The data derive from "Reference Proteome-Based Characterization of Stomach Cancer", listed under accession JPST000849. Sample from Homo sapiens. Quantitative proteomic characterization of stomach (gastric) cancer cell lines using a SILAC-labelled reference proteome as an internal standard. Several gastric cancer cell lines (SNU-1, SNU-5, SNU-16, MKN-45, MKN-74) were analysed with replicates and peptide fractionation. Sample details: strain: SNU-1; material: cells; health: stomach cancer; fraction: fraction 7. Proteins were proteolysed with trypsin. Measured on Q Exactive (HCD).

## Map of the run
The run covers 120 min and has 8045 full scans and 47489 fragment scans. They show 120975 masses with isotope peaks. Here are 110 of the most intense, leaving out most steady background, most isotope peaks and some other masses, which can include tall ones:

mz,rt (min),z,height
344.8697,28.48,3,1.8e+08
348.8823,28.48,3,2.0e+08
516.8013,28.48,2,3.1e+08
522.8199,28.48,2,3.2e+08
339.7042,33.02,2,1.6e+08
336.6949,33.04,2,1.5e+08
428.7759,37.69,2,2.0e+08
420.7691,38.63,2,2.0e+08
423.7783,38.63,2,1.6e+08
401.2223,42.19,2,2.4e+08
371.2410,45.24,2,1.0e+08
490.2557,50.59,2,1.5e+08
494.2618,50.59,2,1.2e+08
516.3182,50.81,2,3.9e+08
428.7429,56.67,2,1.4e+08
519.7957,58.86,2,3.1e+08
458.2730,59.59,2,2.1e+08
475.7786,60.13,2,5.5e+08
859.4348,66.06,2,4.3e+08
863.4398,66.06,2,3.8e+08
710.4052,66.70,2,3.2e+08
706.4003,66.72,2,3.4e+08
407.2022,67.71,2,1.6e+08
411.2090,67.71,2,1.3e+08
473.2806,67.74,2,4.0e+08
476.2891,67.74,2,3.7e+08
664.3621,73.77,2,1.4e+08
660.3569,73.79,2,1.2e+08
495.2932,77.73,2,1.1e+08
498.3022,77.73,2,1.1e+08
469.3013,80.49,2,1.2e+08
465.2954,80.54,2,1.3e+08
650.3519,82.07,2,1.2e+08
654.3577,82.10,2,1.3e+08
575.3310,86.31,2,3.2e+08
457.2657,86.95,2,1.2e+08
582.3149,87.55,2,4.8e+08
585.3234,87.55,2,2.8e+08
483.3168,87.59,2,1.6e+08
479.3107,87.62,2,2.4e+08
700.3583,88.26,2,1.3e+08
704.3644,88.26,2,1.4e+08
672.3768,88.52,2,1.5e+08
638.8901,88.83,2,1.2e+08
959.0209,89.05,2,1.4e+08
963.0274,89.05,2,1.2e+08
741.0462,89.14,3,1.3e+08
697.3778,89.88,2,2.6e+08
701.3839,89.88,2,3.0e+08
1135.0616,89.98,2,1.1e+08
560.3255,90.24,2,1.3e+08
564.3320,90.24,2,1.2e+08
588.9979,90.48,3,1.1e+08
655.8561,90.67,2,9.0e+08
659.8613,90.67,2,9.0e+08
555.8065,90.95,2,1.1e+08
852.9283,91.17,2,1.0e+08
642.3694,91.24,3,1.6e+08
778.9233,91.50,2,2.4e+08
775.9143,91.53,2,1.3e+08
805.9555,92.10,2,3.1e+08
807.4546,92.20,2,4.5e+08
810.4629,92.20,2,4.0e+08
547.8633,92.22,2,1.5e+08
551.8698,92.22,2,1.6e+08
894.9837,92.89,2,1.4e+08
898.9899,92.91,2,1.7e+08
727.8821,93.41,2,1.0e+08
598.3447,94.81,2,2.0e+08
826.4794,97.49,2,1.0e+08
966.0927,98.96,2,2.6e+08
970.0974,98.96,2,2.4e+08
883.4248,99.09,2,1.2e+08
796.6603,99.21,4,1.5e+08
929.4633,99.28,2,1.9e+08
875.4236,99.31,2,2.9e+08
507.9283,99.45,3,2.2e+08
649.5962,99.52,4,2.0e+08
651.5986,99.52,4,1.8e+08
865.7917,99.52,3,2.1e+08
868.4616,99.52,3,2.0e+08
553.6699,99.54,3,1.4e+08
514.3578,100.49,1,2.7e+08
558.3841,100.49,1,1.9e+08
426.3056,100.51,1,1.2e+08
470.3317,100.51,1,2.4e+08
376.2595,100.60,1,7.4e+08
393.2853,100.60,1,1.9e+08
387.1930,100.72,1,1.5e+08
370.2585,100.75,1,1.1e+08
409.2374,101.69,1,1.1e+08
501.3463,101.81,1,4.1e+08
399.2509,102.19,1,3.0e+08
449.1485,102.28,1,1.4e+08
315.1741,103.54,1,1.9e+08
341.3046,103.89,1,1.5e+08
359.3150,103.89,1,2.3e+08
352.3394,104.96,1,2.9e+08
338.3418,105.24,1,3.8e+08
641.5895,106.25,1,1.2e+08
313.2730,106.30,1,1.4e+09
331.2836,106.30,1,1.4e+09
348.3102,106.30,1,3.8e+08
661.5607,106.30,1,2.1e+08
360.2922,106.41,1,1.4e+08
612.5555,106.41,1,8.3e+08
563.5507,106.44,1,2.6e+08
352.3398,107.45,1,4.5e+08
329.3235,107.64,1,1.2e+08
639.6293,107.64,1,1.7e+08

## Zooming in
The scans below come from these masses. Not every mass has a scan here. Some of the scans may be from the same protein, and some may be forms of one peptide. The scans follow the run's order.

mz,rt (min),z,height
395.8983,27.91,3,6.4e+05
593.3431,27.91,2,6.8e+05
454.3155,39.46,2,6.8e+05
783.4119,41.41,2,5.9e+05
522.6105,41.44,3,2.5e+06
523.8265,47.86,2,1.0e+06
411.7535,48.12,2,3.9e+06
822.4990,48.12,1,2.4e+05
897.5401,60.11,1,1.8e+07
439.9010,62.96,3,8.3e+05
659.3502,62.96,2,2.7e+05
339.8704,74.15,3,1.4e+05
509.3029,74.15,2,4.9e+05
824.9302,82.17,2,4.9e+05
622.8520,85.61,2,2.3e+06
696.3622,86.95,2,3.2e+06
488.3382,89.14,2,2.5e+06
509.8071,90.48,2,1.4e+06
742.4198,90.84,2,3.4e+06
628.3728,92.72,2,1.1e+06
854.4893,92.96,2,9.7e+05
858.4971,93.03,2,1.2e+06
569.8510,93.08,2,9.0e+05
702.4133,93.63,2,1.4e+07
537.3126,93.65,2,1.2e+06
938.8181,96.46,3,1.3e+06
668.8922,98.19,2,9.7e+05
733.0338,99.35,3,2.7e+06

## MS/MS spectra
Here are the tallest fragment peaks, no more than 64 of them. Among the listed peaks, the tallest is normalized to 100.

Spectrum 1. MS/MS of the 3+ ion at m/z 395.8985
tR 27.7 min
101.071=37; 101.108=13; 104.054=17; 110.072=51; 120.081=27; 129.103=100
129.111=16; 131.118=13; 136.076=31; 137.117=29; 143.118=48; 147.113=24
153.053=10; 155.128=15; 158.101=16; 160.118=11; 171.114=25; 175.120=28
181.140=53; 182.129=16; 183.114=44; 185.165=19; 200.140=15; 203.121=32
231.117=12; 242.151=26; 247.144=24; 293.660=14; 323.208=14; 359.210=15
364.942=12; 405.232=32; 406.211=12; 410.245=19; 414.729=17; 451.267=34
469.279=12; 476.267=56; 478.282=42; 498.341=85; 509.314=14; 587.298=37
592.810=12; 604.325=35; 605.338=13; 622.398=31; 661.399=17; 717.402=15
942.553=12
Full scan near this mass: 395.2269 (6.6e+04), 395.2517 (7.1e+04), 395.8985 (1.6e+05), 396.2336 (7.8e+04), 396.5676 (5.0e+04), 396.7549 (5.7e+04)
Fragment assignments:
mz,ion
181.140,y1 +R(+6.02)
405.232,y3 +SH
203.121,y3++
476.267,y4 +A
604.325,y5 +Q
717.402,y6 +L
359.210,y6++
469.279,b4
587.298,y5-NH3
293.660,y5-H2O++
414.729,y7-NH3++
323.208,b3-H2O
451.267,b4-H2O
101.071,a1
200.140,a2
110.072,Imm-H
Match: QVLQLQASHR(+6.02) - 99%
From: Ribosome-binding protein 1 (RRBP1, Q9P2E9)

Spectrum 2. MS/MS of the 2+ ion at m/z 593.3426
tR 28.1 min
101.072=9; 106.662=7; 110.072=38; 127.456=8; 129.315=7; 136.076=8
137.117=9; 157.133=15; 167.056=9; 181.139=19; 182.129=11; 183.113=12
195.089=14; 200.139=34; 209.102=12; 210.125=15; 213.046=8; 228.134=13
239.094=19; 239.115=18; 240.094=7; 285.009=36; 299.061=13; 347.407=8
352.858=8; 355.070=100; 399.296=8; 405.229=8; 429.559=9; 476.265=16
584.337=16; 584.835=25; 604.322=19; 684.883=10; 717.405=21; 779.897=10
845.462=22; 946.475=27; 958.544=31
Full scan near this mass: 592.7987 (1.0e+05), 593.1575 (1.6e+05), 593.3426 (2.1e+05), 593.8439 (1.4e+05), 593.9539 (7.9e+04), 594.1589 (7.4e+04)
Same neutral mass as scan 1, in a different charge state and at about the same time. The peaks in common include that scan's y1, y3, y4, y5 and y6.
Fragment assignments:
mz,ion
181.139,y1 +R(+6.02)
405.229,y3 +SH
476.265,y4 +A
604.322,y5 +Q
717.405,y6 +L
845.462,y7 +Q
958.544,y8 +L
228.134,b2 +QV
210.125,b2-H2O
101.072,a1
200.139,a2
584.337,p-H2O++
584.835,p-NH3++
110.072,Imm-H
Match: QVLQLQASHR(+6.02) - 99%
From: Ribosome-binding protein 1 (RRBP1, Q9P2E9)

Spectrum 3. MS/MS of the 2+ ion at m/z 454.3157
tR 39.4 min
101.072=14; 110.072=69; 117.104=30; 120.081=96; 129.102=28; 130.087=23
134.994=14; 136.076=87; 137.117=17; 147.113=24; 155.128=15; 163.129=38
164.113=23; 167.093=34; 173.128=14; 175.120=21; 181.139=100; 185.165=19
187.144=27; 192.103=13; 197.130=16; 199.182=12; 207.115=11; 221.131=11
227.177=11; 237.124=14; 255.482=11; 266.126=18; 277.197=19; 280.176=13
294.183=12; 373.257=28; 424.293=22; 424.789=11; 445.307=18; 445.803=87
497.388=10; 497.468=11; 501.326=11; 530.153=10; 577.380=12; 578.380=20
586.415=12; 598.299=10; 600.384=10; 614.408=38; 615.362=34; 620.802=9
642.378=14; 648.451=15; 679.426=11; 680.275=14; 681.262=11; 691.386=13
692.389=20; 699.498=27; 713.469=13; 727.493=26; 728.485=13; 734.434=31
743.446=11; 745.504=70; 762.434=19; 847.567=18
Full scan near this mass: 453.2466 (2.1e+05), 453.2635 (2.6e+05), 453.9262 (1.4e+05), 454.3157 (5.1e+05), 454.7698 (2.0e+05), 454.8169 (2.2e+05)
Fragment assignments:
mz,ion
181.139,y1 +R(+6.02)
648.451,y6
745.504,y7 +P
373.257,y7++
501.326,b5
614.408,b6 +L
727.493,b7 +L
163.129,y1-H2O
164.113,y1-NH3
277.197,y2-NH3
586.415,a6
699.498,a7
445.307,p-H2O++
445.803,p-NH3++
Match: R(+6.02)PGALLLR(+6.02) - 99%
From: Tapasin (TAPBP, O15533)

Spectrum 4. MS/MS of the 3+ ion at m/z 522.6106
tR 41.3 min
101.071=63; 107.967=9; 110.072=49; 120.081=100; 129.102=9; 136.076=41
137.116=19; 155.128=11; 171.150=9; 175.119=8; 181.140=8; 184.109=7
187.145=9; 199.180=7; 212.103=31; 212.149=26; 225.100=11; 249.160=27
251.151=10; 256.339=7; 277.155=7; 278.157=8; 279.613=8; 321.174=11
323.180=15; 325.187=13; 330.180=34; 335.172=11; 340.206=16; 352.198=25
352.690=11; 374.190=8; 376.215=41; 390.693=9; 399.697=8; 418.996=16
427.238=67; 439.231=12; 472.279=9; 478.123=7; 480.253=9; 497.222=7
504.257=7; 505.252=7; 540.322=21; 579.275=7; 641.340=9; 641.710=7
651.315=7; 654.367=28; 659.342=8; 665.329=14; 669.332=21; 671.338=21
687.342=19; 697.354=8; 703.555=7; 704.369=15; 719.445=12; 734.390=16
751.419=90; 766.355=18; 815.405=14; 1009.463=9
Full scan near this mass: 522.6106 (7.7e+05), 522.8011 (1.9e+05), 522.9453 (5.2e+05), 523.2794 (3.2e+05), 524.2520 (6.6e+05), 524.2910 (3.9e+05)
Fragment assignments:
mz,ion
155.128,y1 +K(+8.01)
212.149,y2 +G
340.206,y3 +Q
427.238,y4 +S
540.322,y5 +I
654.367,y6 +N
751.419,y7 +P
376.215,y7++
352.198,b3 +TLH
439.231,b4 +S
687.342,b6 +TF
815.405,b7 +Q
137.116,y1-H2O
323.180,y3-NH3
734.390,y7-NH3
669.332,b6-H2O
335.172,b6-H2O++
399.697,b7-NH3++
1009.463,b9-NH3
697.354,b13-H2O++
187.145,a2
184.109,internal PN-CO
212.103,internal PN
225.100,internal HS
251.151,internal LH
325.187,internal PNI
101.071,Imm-Q
110.072,Imm-H
120.081,Imm-F
Match: TLHSTFQPNISQGK(+8.01) - 99%
From: Myoferlin (MYOF, Q9NZM1)

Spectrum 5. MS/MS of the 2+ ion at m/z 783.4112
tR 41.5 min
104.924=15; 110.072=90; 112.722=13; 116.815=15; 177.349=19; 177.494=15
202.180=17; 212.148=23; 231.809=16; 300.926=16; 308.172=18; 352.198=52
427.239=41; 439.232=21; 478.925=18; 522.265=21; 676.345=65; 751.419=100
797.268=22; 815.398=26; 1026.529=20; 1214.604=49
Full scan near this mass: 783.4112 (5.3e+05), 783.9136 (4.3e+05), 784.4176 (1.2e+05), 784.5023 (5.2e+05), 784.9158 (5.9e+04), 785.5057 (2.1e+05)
The same neutral mass as scan 4, in a different charge state and at about the same time. The peaks in common include scan 4's b3, b4, b7, y2, y4 and y7.
Fragment assignments:
mz,ion
212.148,y2 +GK(+8.01)
427.239,y4 +SQ
751.419,y7 +PNI
1026.529,y9 +FQ
676.345,y12++ +HST
352.198,b3 +TLH
439.232,b4 +S
815.398,b7 +TFQ
522.265,b5-H2O
110.072,Imm-H
Match: TLHSTFQPNISQGK(+8.01) - 99%
From: Myoferlin (MYOF, Q9NZM1)

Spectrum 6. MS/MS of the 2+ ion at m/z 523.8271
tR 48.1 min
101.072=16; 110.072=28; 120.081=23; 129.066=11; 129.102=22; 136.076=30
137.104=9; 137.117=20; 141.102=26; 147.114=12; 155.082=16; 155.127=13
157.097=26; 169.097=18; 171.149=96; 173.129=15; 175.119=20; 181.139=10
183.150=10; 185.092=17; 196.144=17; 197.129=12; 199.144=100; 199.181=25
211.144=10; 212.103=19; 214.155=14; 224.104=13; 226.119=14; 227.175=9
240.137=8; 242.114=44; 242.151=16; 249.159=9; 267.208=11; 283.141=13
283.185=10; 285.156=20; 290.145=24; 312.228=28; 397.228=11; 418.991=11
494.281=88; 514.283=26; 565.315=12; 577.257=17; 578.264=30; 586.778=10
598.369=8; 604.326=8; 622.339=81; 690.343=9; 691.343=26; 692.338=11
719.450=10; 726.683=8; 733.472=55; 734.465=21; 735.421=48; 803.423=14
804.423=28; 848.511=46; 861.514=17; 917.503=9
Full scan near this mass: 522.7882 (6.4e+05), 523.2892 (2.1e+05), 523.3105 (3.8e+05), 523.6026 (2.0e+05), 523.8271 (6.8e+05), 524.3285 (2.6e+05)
Fragment assignments:
mz,ion
155.127,y1 +K(+8.01)
283.185,y3 +AG
397.228,y4 +N
494.281,y5 +P
565.315,y6 +A
622.339,y7 +G
735.421,y8 +L
848.511,y9 +L
199.144,b2 +VV
312.228,b3 +L
137.117,y1-H2O
171.149,a2
226.119,internal GAP
242.151,internal LGA
283.141,internal APN
Match: VVLLGAPNAGK(+8.01) - 99%
From: GTPase Era, mitochondrial (ERAL1, O75616)

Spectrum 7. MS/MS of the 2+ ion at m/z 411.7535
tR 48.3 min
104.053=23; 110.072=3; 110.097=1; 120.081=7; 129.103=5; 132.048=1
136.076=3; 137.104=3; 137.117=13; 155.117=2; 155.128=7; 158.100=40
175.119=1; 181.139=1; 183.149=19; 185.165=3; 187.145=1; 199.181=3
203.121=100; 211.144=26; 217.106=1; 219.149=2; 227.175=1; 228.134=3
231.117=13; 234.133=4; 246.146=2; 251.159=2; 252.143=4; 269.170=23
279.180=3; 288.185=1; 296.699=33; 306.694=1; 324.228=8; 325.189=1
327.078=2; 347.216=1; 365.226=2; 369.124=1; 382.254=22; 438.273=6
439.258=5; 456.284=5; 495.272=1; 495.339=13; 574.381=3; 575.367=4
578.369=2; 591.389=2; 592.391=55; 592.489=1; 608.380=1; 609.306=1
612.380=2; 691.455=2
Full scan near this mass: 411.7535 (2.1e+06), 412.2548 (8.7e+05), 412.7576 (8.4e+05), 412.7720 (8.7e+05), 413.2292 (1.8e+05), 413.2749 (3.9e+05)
Fragment assignments:
mz,ion
155.128,y1 +K(+8.01)
269.170,y2 +N
382.254,y3 +L
495.339,y4 +L
592.391,y5 +P
296.699,y5++
691.455,y6 +V
231.117,b2 +MV
137.117,y1-H2O
251.159,y2-H2O
252.143,y2-NH3
365.226,y3-NH3
575.367,y5-NH3
288.185,y5-NH3++
203.121,a2
183.149,internal PL-CO
199.181,internal LL-CO
211.144,internal PL
227.175,internal LL
228.134,internal LN
324.228,internal PLL
438.273,internal PLLN
104.053,Imm-M
Match: MVPLLNK(+8.01) - 99%
From: Junction plakoglobin (JUP, P14923)

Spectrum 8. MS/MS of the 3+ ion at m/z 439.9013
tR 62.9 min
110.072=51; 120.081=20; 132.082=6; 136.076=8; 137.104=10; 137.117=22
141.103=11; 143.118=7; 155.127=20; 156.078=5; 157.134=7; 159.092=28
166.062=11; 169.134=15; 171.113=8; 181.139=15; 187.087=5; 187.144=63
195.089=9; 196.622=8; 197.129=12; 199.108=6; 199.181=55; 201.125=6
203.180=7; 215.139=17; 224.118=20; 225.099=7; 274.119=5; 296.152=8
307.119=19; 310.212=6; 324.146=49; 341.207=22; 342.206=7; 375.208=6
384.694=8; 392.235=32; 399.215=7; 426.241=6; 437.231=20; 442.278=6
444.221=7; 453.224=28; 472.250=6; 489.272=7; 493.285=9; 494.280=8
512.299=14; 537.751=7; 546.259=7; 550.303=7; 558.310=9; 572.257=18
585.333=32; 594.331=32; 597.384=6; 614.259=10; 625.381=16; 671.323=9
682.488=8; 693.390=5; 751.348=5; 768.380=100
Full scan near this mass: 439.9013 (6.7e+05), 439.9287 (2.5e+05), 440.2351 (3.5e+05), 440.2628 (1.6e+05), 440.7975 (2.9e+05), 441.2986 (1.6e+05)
Fragment assignments:
mz,ion
155.127,y1 +K(+8.01)
572.257,y5
671.323,y6 +V
768.380,y7 +P
384.694,y7++
453.224,y8++ +H
546.259,y9++ +W
550.303,b4
137.117,y1-H2O
751.348,y7-NH3
444.221,y8-H2O++
537.751,y9-NH3++
199.181,a2
437.231,internal LWH
614.259,internal PVMNGD
110.072,Imm-H
159.092,Imm-W
Match: LLWHPVMNGDK(+8.01) - 99%
From: Myoferlin (MYOF, Q9NZM1)

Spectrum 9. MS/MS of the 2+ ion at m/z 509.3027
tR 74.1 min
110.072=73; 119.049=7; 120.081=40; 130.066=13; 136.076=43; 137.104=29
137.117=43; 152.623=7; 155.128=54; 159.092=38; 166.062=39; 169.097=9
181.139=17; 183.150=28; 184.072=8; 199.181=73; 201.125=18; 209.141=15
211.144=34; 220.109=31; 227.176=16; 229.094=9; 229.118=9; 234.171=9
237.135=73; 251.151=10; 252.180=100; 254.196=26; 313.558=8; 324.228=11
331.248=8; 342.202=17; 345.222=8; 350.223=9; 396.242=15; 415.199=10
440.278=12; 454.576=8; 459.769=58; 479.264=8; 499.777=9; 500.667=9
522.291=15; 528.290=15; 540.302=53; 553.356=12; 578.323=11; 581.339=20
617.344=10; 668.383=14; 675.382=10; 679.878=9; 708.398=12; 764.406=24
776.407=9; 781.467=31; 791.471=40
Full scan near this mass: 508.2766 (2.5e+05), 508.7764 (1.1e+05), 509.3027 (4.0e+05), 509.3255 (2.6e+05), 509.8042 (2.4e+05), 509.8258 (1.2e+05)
Fragment assignments:
mz,ion
155.128,y1 +K(+8.01)
254.196,y2 +V
440.278,y3 +W
553.356,y4 +L
668.383,y5 +D
781.467,y6 +L
459.769,y7++ +H
237.135,b2 +VH
350.223,b3 +L
578.323,b5 +DL
764.406,b6 +W
137.117,y1-H2O
209.141,a2
342.202,internal LDL
415.199,internal DLW
479.264,internal HLDL
110.072,Imm-H
159.092,Imm-W
Match: VHLDLWVK(+8.01) - 99%
From: Nucleolar transcription factor 1 (UBTF, P17480)

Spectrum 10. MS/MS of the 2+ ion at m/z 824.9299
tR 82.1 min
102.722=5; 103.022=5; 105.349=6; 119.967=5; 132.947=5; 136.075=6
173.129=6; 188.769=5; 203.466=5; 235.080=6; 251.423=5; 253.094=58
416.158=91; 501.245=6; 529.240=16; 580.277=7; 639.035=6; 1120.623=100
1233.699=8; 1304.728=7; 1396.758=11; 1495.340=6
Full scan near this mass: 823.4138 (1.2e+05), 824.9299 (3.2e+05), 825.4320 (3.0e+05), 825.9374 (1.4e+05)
Fragment assignments:
mz,ion
1120.623,y10
1233.699,y11 +I
1396.758,y12 +Y
253.094,b2 +DH
416.158,b3 +Y
529.240,b4 +I
235.080,b2-H2O
501.245,a4
136.075,Imm-Y
Match: DHYIPNTLNPVFGR(+6.02) - 60% or another sequence or form - 40%
From: Myoferlin (MYOF, Q9NZM1), if the peptide is right

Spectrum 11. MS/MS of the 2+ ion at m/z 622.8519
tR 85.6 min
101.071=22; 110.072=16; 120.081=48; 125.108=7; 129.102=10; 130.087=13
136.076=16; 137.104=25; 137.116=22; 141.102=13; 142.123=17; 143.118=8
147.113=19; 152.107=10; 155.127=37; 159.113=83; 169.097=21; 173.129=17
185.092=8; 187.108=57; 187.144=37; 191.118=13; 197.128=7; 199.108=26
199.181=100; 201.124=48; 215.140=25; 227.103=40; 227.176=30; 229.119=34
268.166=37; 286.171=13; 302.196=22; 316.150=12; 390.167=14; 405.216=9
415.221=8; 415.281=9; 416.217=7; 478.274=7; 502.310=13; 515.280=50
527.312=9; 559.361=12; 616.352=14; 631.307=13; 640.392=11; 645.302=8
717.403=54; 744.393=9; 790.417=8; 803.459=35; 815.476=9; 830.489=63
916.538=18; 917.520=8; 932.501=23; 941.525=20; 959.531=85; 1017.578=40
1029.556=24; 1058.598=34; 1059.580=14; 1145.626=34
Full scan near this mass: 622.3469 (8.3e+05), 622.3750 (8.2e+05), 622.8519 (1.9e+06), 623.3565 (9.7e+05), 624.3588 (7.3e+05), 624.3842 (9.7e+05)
Fragment assignments:
mz,ion
155.127,y1 +K(+8.01)
302.196,y2 +F
415.281,y3 +L
502.310,y4 +S
616.352,y5 +N
717.403,y6 +T
830.489,y7 +L
959.531,y8 +E
1058.598,y9 +V
1145.626,y10 +S
187.108,b2 +VS
415.221,b4 +VE
137.116,y1-H2O
941.525,y8-H2O
169.097,b2-H2O
268.166,b3-H2O
159.113,a2
173.129,internal SL-CO
187.144,internal LT-CO
197.128,internal LT-H2O
201.124,internal SL
215.140,internal LT
229.119,internal VE
316.150,internal SVE
416.217,internal LTNS
120.081,Imm-F
Match: VSVELTNSLFK(+8.01) - 99%
From: Junction plakoglobin (JUP, P14923)

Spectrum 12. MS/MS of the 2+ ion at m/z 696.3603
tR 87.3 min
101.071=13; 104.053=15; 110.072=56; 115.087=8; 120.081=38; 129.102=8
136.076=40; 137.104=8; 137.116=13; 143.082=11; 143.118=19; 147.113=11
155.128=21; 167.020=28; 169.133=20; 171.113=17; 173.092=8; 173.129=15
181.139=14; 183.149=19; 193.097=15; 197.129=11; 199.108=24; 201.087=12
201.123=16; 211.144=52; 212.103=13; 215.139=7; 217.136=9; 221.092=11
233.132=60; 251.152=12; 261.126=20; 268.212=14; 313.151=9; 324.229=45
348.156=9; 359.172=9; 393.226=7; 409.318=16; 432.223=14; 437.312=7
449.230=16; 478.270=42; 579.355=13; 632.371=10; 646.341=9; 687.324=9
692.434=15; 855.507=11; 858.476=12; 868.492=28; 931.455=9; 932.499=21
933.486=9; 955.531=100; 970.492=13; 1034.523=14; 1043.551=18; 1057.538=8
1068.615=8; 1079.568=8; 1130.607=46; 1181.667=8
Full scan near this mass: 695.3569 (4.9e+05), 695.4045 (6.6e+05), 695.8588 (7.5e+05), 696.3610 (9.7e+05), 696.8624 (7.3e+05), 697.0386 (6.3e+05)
Fragment assignments:
mz,ion
155.128,y1 +K(+8.01)
449.230,y3 +FM(+15.99)
932.499,y8
1079.568,y9 +F
199.108,b2 +TP
313.151,b3 +N
137.116,y1-H2O
171.113,a2
104.053,Imm-M
120.081,Imm-F
Match: TPNFPSSVLFM(+15.99)K(+8.01) - 55% or another sequence or form - 45%
From: Myoferlin (MYOF, Q9NZM1), if the peptide is right

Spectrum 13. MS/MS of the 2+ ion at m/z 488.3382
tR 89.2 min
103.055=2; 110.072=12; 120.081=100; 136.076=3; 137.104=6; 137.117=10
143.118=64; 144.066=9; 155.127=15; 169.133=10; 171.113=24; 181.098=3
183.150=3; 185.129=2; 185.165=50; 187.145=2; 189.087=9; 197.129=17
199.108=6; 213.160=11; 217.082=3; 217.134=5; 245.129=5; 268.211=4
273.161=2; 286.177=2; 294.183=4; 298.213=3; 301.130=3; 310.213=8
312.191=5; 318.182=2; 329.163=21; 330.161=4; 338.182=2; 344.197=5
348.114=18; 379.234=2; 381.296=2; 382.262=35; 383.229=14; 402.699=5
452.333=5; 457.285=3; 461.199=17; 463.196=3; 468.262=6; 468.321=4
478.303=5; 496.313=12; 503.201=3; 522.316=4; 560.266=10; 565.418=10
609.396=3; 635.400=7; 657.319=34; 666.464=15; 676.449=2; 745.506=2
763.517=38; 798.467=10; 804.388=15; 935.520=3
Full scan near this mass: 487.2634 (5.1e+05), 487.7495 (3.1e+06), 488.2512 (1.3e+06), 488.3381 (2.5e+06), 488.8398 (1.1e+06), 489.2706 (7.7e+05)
Fragment assignments:
mz,ion
155.127,y1 +K(+8.01)
268.211,y2 +L
381.296,y3 +L
452.333,y4 +A
565.418,y5 +L
666.464,y6 +T
763.517,y7 +P
382.262,y7++
213.160,b2 +VI
310.213,b3 +P
137.117,y1-H2O
745.506,y7-H2O
185.165,a2
286.177,internal TLA
294.183,internal IPT-H2O
298.213,internal LAL
312.191,internal IPT
383.229,internal PTLA
496.313,internal PTLAL
609.396,internal PTLALL
Match: VIPTLALLK(+8.01) - 99%
From: Thioredoxin domain-containing protein 9 (TXNDC9, O14530)

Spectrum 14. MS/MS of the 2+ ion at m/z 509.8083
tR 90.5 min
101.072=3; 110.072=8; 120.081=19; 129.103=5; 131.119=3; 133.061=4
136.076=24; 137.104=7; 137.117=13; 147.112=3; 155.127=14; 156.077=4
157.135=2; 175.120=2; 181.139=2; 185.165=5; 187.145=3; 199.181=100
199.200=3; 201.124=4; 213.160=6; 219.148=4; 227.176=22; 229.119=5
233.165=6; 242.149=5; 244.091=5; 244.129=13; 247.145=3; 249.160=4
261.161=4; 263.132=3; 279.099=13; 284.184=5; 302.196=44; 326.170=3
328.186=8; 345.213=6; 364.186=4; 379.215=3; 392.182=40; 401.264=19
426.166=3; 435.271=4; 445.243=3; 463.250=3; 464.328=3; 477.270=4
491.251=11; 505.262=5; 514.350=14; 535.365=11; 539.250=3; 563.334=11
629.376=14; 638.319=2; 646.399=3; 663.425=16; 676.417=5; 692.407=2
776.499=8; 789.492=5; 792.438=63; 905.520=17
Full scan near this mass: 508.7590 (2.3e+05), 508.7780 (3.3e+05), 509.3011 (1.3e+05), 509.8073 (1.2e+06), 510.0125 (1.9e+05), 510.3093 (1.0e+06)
Fragment assignments:
mz,ion
155.127,y1 +K(+8.01)
302.196,y2 +F
401.264,y3 +V
514.350,y4 +I
629.376,y5 +D
792.438,y6 +Y
905.520,y7 +L
227.176,b2 +LL
505.262,b4 +YD
137.117,y1-H2O
284.184,y2-H2O
199.181,a2
477.270,a4
185.165,internal IV-CO
201.124,internal DI-CO
213.160,internal IV
219.148,internal VF-CO
229.119,internal DI
247.145,internal VF
279.099,internal YD
328.186,internal DIV
392.182,internal LYD
491.251,internal YDIV
120.081,Imm-F
136.076,Imm-Y
Match: LLYDIVFK(+8.01) - 99%
From: Nuclear autoantigen Sp-100 (SP100, P23497)

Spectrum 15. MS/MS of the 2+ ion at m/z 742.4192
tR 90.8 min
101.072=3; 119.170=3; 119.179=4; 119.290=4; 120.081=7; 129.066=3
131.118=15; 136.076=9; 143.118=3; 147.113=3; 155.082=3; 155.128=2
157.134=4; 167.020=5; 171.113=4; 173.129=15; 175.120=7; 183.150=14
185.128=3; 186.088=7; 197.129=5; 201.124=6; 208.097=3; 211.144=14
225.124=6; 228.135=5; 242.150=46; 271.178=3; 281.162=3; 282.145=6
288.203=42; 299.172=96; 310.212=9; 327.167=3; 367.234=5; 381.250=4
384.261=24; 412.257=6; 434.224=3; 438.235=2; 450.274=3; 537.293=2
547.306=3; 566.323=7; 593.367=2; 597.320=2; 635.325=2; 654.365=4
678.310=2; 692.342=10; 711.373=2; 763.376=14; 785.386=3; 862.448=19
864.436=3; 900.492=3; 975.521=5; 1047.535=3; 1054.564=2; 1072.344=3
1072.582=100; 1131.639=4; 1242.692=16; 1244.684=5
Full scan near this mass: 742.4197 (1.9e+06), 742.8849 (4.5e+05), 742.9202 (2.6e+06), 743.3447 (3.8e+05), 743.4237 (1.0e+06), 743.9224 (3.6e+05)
Fragment assignments:
mz,ion
175.120,y1 +R
288.203,y2 +I
635.325,y5 +TMD
692.342,y6 +G
763.376,y7 +A
862.448,y8 +V
975.521,y9 +I
1072.582,y10 +P
1242.692,y12 +GL
242.150,b2 +LQ
299.172,b3 +G
412.257,b4 +L
1054.564,y10-H2O
225.124,b2-NH3
281.162,b3-H2O
282.145,b3-NH3
271.178,a3
384.261,a4
129.066,internal AG
143.118,internal GL-CO
171.113,internal GL
183.150,internal LP-CO
186.088,internal QG
211.144,internal LP
228.135,internal VAG
310.212,internal PIV
381.250,internal GLPI
101.072,Imm-Q
Match: LQGLPIVAGTMDIR - 99%
From: RNA-binding protein 12 (RBM12, Q9NTZ6)

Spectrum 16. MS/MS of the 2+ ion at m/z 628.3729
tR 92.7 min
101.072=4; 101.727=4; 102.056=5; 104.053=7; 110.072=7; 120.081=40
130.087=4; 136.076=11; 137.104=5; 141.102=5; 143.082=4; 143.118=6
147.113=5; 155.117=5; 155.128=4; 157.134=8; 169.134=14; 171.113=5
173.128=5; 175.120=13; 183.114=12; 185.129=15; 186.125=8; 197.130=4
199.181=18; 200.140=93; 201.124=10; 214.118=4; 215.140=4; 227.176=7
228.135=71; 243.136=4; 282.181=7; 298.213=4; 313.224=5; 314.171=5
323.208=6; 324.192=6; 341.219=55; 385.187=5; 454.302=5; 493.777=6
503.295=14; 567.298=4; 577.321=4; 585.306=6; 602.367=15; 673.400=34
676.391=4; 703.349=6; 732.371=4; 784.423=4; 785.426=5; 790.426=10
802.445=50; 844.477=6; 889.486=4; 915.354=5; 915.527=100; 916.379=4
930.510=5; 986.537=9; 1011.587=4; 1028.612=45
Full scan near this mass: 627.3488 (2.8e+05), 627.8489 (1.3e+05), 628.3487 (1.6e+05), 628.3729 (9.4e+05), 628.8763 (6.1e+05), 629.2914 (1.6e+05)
Fragment assignments:
mz,ion
175.120,y1 +R
503.295,y4 +TNL
602.367,y5 +V
673.400,y6 +A
802.445,y7 +E
915.527,y8 +I
1028.612,y9 +I
228.135,b2 +NL
341.219,b3 +I
454.302,b4 +I
1011.587,y9-NH3
323.208,b3-H2O
324.192,b3-NH3
200.140,a2
313.224,a3
143.118,internal AV-CO
171.113,internal AV
173.128,internal VT-CO
183.114,internal VT-H2O
199.181,internal LI-CO
201.124,internal VT
215.140,internal IE-CO
227.176,internal LI
243.136,internal IE
314.171,internal IEA
102.056,Imm-E
Match: NLIIEAVTNLR - 99%
From: General transcription factor 3C polypeptide 1 (GTF3C1, Q12789)

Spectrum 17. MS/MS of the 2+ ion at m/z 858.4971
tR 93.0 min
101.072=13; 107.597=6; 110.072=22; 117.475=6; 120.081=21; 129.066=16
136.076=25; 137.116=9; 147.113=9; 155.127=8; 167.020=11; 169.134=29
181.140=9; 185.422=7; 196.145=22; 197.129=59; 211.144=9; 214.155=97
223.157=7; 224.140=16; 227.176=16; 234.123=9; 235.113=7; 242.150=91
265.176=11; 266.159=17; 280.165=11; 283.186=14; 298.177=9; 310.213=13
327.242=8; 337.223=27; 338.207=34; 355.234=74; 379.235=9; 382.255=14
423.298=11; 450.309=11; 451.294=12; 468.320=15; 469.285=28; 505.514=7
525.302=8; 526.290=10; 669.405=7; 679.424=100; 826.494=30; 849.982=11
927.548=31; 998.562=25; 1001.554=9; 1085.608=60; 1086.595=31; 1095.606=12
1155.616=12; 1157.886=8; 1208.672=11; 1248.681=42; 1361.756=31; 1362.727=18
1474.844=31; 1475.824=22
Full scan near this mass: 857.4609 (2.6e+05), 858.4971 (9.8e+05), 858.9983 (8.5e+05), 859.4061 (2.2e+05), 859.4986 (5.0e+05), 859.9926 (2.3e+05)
Fragment assignments:
mz,ion
155.127,y1 +K(+8.01)
283.186,y2 +Q
382.255,y3 +V
469.285,y4 +S
679.424,y6 +PL
826.494,y7 +F
927.548,y8 +T
1085.608,y10 +SA
1248.681,y11 +Y
1361.756,y12 +L
1474.844,y13 +L
242.150,b2 +QI
355.234,b3 +L
468.320,b4 +L
137.116,y1-H2O
265.176,y2-H2O
266.159,y2-NH3
224.140,b2-H2O
337.223,b3-H2O
338.207,b3-NH3
450.309,b4-H2O
451.294,b4-NH3
101.072,a1
214.155,a2
327.242,a3
849.982,p-NH3++
211.144,internal PL
227.176,internal IL
280.165,internal PLS-H2O
298.177,internal PLS
525.302,internal PLSVQ
120.081,Imm-F
136.076,Imm-Y
Match: QILLYSATFPLSVQK(+8.01) - 99%
From: Probable ATP-dependent RNA helicase DDX6 (DDX6, P26196)

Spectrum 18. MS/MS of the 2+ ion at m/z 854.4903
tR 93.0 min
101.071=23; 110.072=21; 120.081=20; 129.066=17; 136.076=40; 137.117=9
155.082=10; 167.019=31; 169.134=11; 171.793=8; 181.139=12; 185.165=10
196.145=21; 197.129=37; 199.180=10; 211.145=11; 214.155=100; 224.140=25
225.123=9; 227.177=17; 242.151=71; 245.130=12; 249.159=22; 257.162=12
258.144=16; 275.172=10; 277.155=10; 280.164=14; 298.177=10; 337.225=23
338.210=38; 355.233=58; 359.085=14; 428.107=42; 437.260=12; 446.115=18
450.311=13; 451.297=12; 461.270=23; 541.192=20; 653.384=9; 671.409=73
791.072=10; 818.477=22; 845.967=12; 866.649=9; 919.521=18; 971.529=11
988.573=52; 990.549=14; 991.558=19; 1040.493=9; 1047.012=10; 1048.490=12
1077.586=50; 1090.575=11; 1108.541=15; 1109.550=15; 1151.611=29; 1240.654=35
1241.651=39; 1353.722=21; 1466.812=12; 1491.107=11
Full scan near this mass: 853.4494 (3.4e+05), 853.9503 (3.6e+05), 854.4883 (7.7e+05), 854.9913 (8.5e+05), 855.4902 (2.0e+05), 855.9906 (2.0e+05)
Relative to scan 17, this peptide measures about 8.01 Da lighter. Recurring here: scan 17's b2 and b3. Moved by the same mass: scan 17's y2 to 275.172, y4 to 461.270, y6 to 671.409, y7 to 818.477, y8 to 919.521.
Fragment assignments:
mz,ion
275.172,y2 +QK
461.270,y4 +SV
671.409,y6 +PL
818.477,y7 +F
919.521,y8 +T
990.549,y9 +A
1077.586,y10 +S
1240.654,y11 +Y
1353.722,y12 +L
1466.812,y13 +L
242.151,b2 +QI
355.233,b3 +L
257.162,y2-H2O
258.144,y2-NH3
224.140,b2-H2O
225.123,b2-NH3
337.225,b3-H2O
338.210,b3-NH3
450.311,b4-H2O
451.297,b4-NH3
101.071,a1
214.155,a2
845.967,p-NH3++
199.180,internal IL-CO
211.145,internal PL
227.177,internal IL
245.130,internal FP
249.159,internal LY-CO
277.155,internal LY
280.164,internal PLS-H2O
298.177,internal PLS
120.081,Imm-F
136.076,Imm-Y
1241.651,y11 isotope
Match: QILLYSATFPLSVQK - 99%
From: Probable ATP-dependent RNA helicase DDX6 (DDX6, P26196)

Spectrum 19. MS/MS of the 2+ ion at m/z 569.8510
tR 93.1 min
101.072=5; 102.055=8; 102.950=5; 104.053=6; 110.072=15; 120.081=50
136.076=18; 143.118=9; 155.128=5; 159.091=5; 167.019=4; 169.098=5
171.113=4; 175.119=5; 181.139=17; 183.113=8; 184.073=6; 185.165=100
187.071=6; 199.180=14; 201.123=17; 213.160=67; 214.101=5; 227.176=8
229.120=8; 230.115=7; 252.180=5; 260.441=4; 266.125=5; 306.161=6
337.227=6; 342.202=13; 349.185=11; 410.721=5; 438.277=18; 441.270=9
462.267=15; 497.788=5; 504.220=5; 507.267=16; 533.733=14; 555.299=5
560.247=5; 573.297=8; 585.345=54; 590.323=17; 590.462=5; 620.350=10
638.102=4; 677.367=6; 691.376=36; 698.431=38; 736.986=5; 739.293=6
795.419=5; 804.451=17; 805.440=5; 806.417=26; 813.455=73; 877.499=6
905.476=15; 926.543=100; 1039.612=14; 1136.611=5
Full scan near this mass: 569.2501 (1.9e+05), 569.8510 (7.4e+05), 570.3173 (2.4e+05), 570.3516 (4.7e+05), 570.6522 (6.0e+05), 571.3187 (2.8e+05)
Fragment assignments:
mz,ion
181.139,y1 +R(+6.02)
337.227,y3 +GV
438.277,y4 +T
585.345,y5 +F
698.431,y6 +I
813.455,y7 +D
926.543,y8 +L
213.160,b2 +VL
441.270,b4 +LD
185.165,a2
199.180,internal LL-CO
201.123,internal LD-CO
227.176,internal LL
229.120,internal LD
342.202,internal LLD
120.081,Imm-F
Match: VLLDIFTGVR(+6.02) - 99%
From: DNA ligase 3 (LIG3, P49916)

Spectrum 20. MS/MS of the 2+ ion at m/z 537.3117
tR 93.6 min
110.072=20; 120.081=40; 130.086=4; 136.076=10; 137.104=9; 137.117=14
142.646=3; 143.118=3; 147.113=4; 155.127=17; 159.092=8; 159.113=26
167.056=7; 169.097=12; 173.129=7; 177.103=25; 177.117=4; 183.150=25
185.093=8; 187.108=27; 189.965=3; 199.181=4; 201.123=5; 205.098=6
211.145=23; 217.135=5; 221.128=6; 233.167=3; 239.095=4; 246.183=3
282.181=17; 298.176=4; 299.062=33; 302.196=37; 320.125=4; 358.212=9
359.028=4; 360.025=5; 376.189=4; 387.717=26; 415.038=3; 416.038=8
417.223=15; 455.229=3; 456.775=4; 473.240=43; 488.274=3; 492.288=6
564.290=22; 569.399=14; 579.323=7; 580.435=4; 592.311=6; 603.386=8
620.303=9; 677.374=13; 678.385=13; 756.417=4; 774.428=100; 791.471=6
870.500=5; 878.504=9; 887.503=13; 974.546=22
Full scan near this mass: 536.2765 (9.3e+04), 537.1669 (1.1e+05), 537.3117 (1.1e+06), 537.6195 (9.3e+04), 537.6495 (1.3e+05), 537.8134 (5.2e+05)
Fragment assignments:
mz,ion
155.127,y1 +K(+8.01)
302.196,y2 +F
417.223,y3 +D
564.290,y4 +F
677.374,y5 +L
774.428,y6 +P
387.717,y6++
887.503,y7 +L
974.546,y8 +S
187.108,b2 +VS
137.117,y1-H2O
756.417,y6-H2O
169.097,b2-H2O
282.181,b3-H2O
159.113,a2
173.129,internal SL-CO
183.150,internal LP-CO
201.123,internal SL
211.145,internal LP
298.176,internal SLP
358.212,internal PLF
376.189,internal LFD
473.240,internal PLFD
120.081,Imm-F
Match: VSLPLFDFK(+8.01) - 99%
From: Phosphatidylinositol 4-phosphate 3-kinase C2 domain-containing subunit alpha (PIK3C2A, O00443)

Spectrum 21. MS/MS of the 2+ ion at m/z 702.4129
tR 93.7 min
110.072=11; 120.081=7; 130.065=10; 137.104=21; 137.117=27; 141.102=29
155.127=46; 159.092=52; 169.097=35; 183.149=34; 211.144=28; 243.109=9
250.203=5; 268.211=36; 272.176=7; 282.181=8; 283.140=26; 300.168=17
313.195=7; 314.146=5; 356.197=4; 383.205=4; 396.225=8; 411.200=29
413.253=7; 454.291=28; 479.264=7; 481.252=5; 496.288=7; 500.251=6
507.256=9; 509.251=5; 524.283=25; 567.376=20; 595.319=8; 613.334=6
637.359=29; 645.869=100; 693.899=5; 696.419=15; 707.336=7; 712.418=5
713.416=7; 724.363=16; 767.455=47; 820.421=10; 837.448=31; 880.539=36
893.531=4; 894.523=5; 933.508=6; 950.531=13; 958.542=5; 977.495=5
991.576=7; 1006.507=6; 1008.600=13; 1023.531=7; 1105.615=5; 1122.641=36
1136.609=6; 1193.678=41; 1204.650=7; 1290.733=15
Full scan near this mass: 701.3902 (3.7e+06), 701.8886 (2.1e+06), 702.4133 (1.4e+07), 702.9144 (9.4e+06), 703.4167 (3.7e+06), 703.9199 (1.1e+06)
Fragment assignments:
mz,ion
155.127,y1 +K(+8.01)
268.211,y2 +L
454.291,y3 +W
567.376,y4 +L
696.419,y5 +E
767.455,y6 +A
880.539,y7 +L
1008.600,y8 +Q
1122.641,y9 +N
1193.678,y10 +A
1290.733,y11 +P
645.869,y11++
211.144,b2 +IP
282.181,b3 +A
396.225,b4 +N
524.283,b5 +Q
837.448,b8 +LAE
950.531,b9 +L
1136.609,b10 +W
137.117,y1-H2O
250.203,y2-H2O
991.576,y8-NH3
496.288,y8-NH3++
1105.615,y9-NH3
507.256,b5-NH3
820.421,b8-NH3
933.508,b9-NH3
183.149,a2
693.899,p-NH3++
141.102,internal PA-CO
169.097,internal PA
243.109,internal NQ
272.176,internal LW-CO
283.140,internal PAN
300.168,internal LW
314.146,internal ANQ
411.200,internal PANQ
413.253,internal LWL
500.251,internal AELW
595.319,internal PANQLA
159.092,Imm-W
Match: IPANQLAELWLK(+8.01) - 99%
From: Myoferlin (MYOF, Q9NZM1)

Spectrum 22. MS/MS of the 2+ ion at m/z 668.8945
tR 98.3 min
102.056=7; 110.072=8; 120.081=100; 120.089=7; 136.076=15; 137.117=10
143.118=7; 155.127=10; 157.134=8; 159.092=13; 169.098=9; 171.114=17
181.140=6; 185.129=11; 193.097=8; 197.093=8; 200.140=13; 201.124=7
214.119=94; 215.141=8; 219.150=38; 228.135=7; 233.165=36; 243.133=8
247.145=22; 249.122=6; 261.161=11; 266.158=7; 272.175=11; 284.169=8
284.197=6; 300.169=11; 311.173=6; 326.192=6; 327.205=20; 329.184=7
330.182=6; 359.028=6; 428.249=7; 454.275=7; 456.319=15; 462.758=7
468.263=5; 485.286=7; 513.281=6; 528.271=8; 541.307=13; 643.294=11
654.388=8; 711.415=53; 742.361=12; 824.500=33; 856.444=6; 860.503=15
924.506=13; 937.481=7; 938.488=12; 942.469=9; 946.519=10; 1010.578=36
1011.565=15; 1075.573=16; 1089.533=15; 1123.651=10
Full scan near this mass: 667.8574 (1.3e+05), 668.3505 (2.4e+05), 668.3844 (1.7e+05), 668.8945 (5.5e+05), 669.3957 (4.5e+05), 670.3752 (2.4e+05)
Fragment assignments:
mz,ion
155.127,y1 +K(+8.01)
284.169,y2 +E
454.275,y4 +AV
541.307,y5 +S
654.388,y6 +L
711.415,y7 +G
824.500,y8 +L
1010.578,y9 +W
1123.651,y10 +I
214.119,b2 +VN
327.205,b3 +I
513.281,b4 +W
137.117,y1-H2O
266.158,y2-H2O
197.093,b2-NH3
485.286,a4
284.197,internal LGL
329.184,internal GLSA
102.056,Imm-E
159.092,Imm-W
Match: VNIWLGLSAVEK(+8.01) - 90%
From: Myoferlin (MYOF, Q9NZM1)

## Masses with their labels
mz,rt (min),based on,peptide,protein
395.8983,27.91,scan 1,QVLQLQASHR(+6.02),RRBP1
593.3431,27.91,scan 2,QVLQLQASHR(+6.02),RRBP1
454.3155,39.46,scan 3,R(+6.02)PGALLLR(+6.02),TAPBP
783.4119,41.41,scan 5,TLHSTFQPNISQGK(+8.01),MYOF
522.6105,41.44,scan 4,TLHSTFQPNISQGK(+8.01),MYOF
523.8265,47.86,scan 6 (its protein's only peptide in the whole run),VVLLGAPNAGK(+8.01),ERAL1 (rests on one peptide)
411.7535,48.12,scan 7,MVPLLNK(+8.01),JUP
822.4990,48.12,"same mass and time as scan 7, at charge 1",MVPLLNK(+8.01),JUP
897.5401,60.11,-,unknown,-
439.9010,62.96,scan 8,LLWHPVMNGDK(+8.01),MYOF
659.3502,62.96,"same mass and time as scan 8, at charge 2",LLWHPVMNGDK(+8.01),MYOF
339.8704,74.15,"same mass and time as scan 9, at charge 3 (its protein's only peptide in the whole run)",VHLDLWVK(+8.01),UBTF (rests on one peptide)
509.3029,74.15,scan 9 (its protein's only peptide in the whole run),VHLDLWVK(+8.01),UBTF (rests on one peptide)
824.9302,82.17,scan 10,DHYIPNTLNPVFGR(+6.02) (uncertain),"MYOF, if the peptide is right"
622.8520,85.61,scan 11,VSVELTNSLFK(+8.01),JUP
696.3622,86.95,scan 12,TPNFPSSVLFM(+15.99)K(+8.01) (uncertain),"MYOF, if the peptide is right"
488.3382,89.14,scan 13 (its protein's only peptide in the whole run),VIPTLALLK(+8.01),TXNDC9 (rests on one peptide)
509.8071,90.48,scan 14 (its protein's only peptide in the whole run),LLYDIVFK(+8.01),SP100 (rests on one peptide)
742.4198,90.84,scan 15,LQGLPIVAGTMDIR,RBM12
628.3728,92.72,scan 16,NLIIEAVTNLR,GTF3C1
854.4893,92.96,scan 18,QILLYSATFPLSVQK,DDX6
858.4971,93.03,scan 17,QILLYSATFPLSVQK(+8.01),DDX6
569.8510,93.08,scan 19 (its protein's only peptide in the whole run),VLLDIFTGVR(+6.02),LIG3 (rests on one peptide)
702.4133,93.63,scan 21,IPANQLAELWLK(+8.01),MYOF
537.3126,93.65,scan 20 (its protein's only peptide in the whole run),VSLPLFDFK(+8.01),PIK3C2A (rests on one peptide)
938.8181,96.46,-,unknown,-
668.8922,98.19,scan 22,VNIWLGLSAVEK(+8.01),MYOF
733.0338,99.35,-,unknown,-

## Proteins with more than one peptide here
- Scans 4, 5, 8, 21 and 22: 4 peptides of Myoferlin (MYOF, Q9NZM1). These scans cover residues 682-693, 836-847, 1248-1258 and 1746-1759 of its 2061 residues. Scans 10 and 12 may belong here too.
- Scans 7 and 11: 2 peptides of Junction plakoglobin (JUP, P14923). These scans cover residues 273-279 and 664-674 of its 745 residues.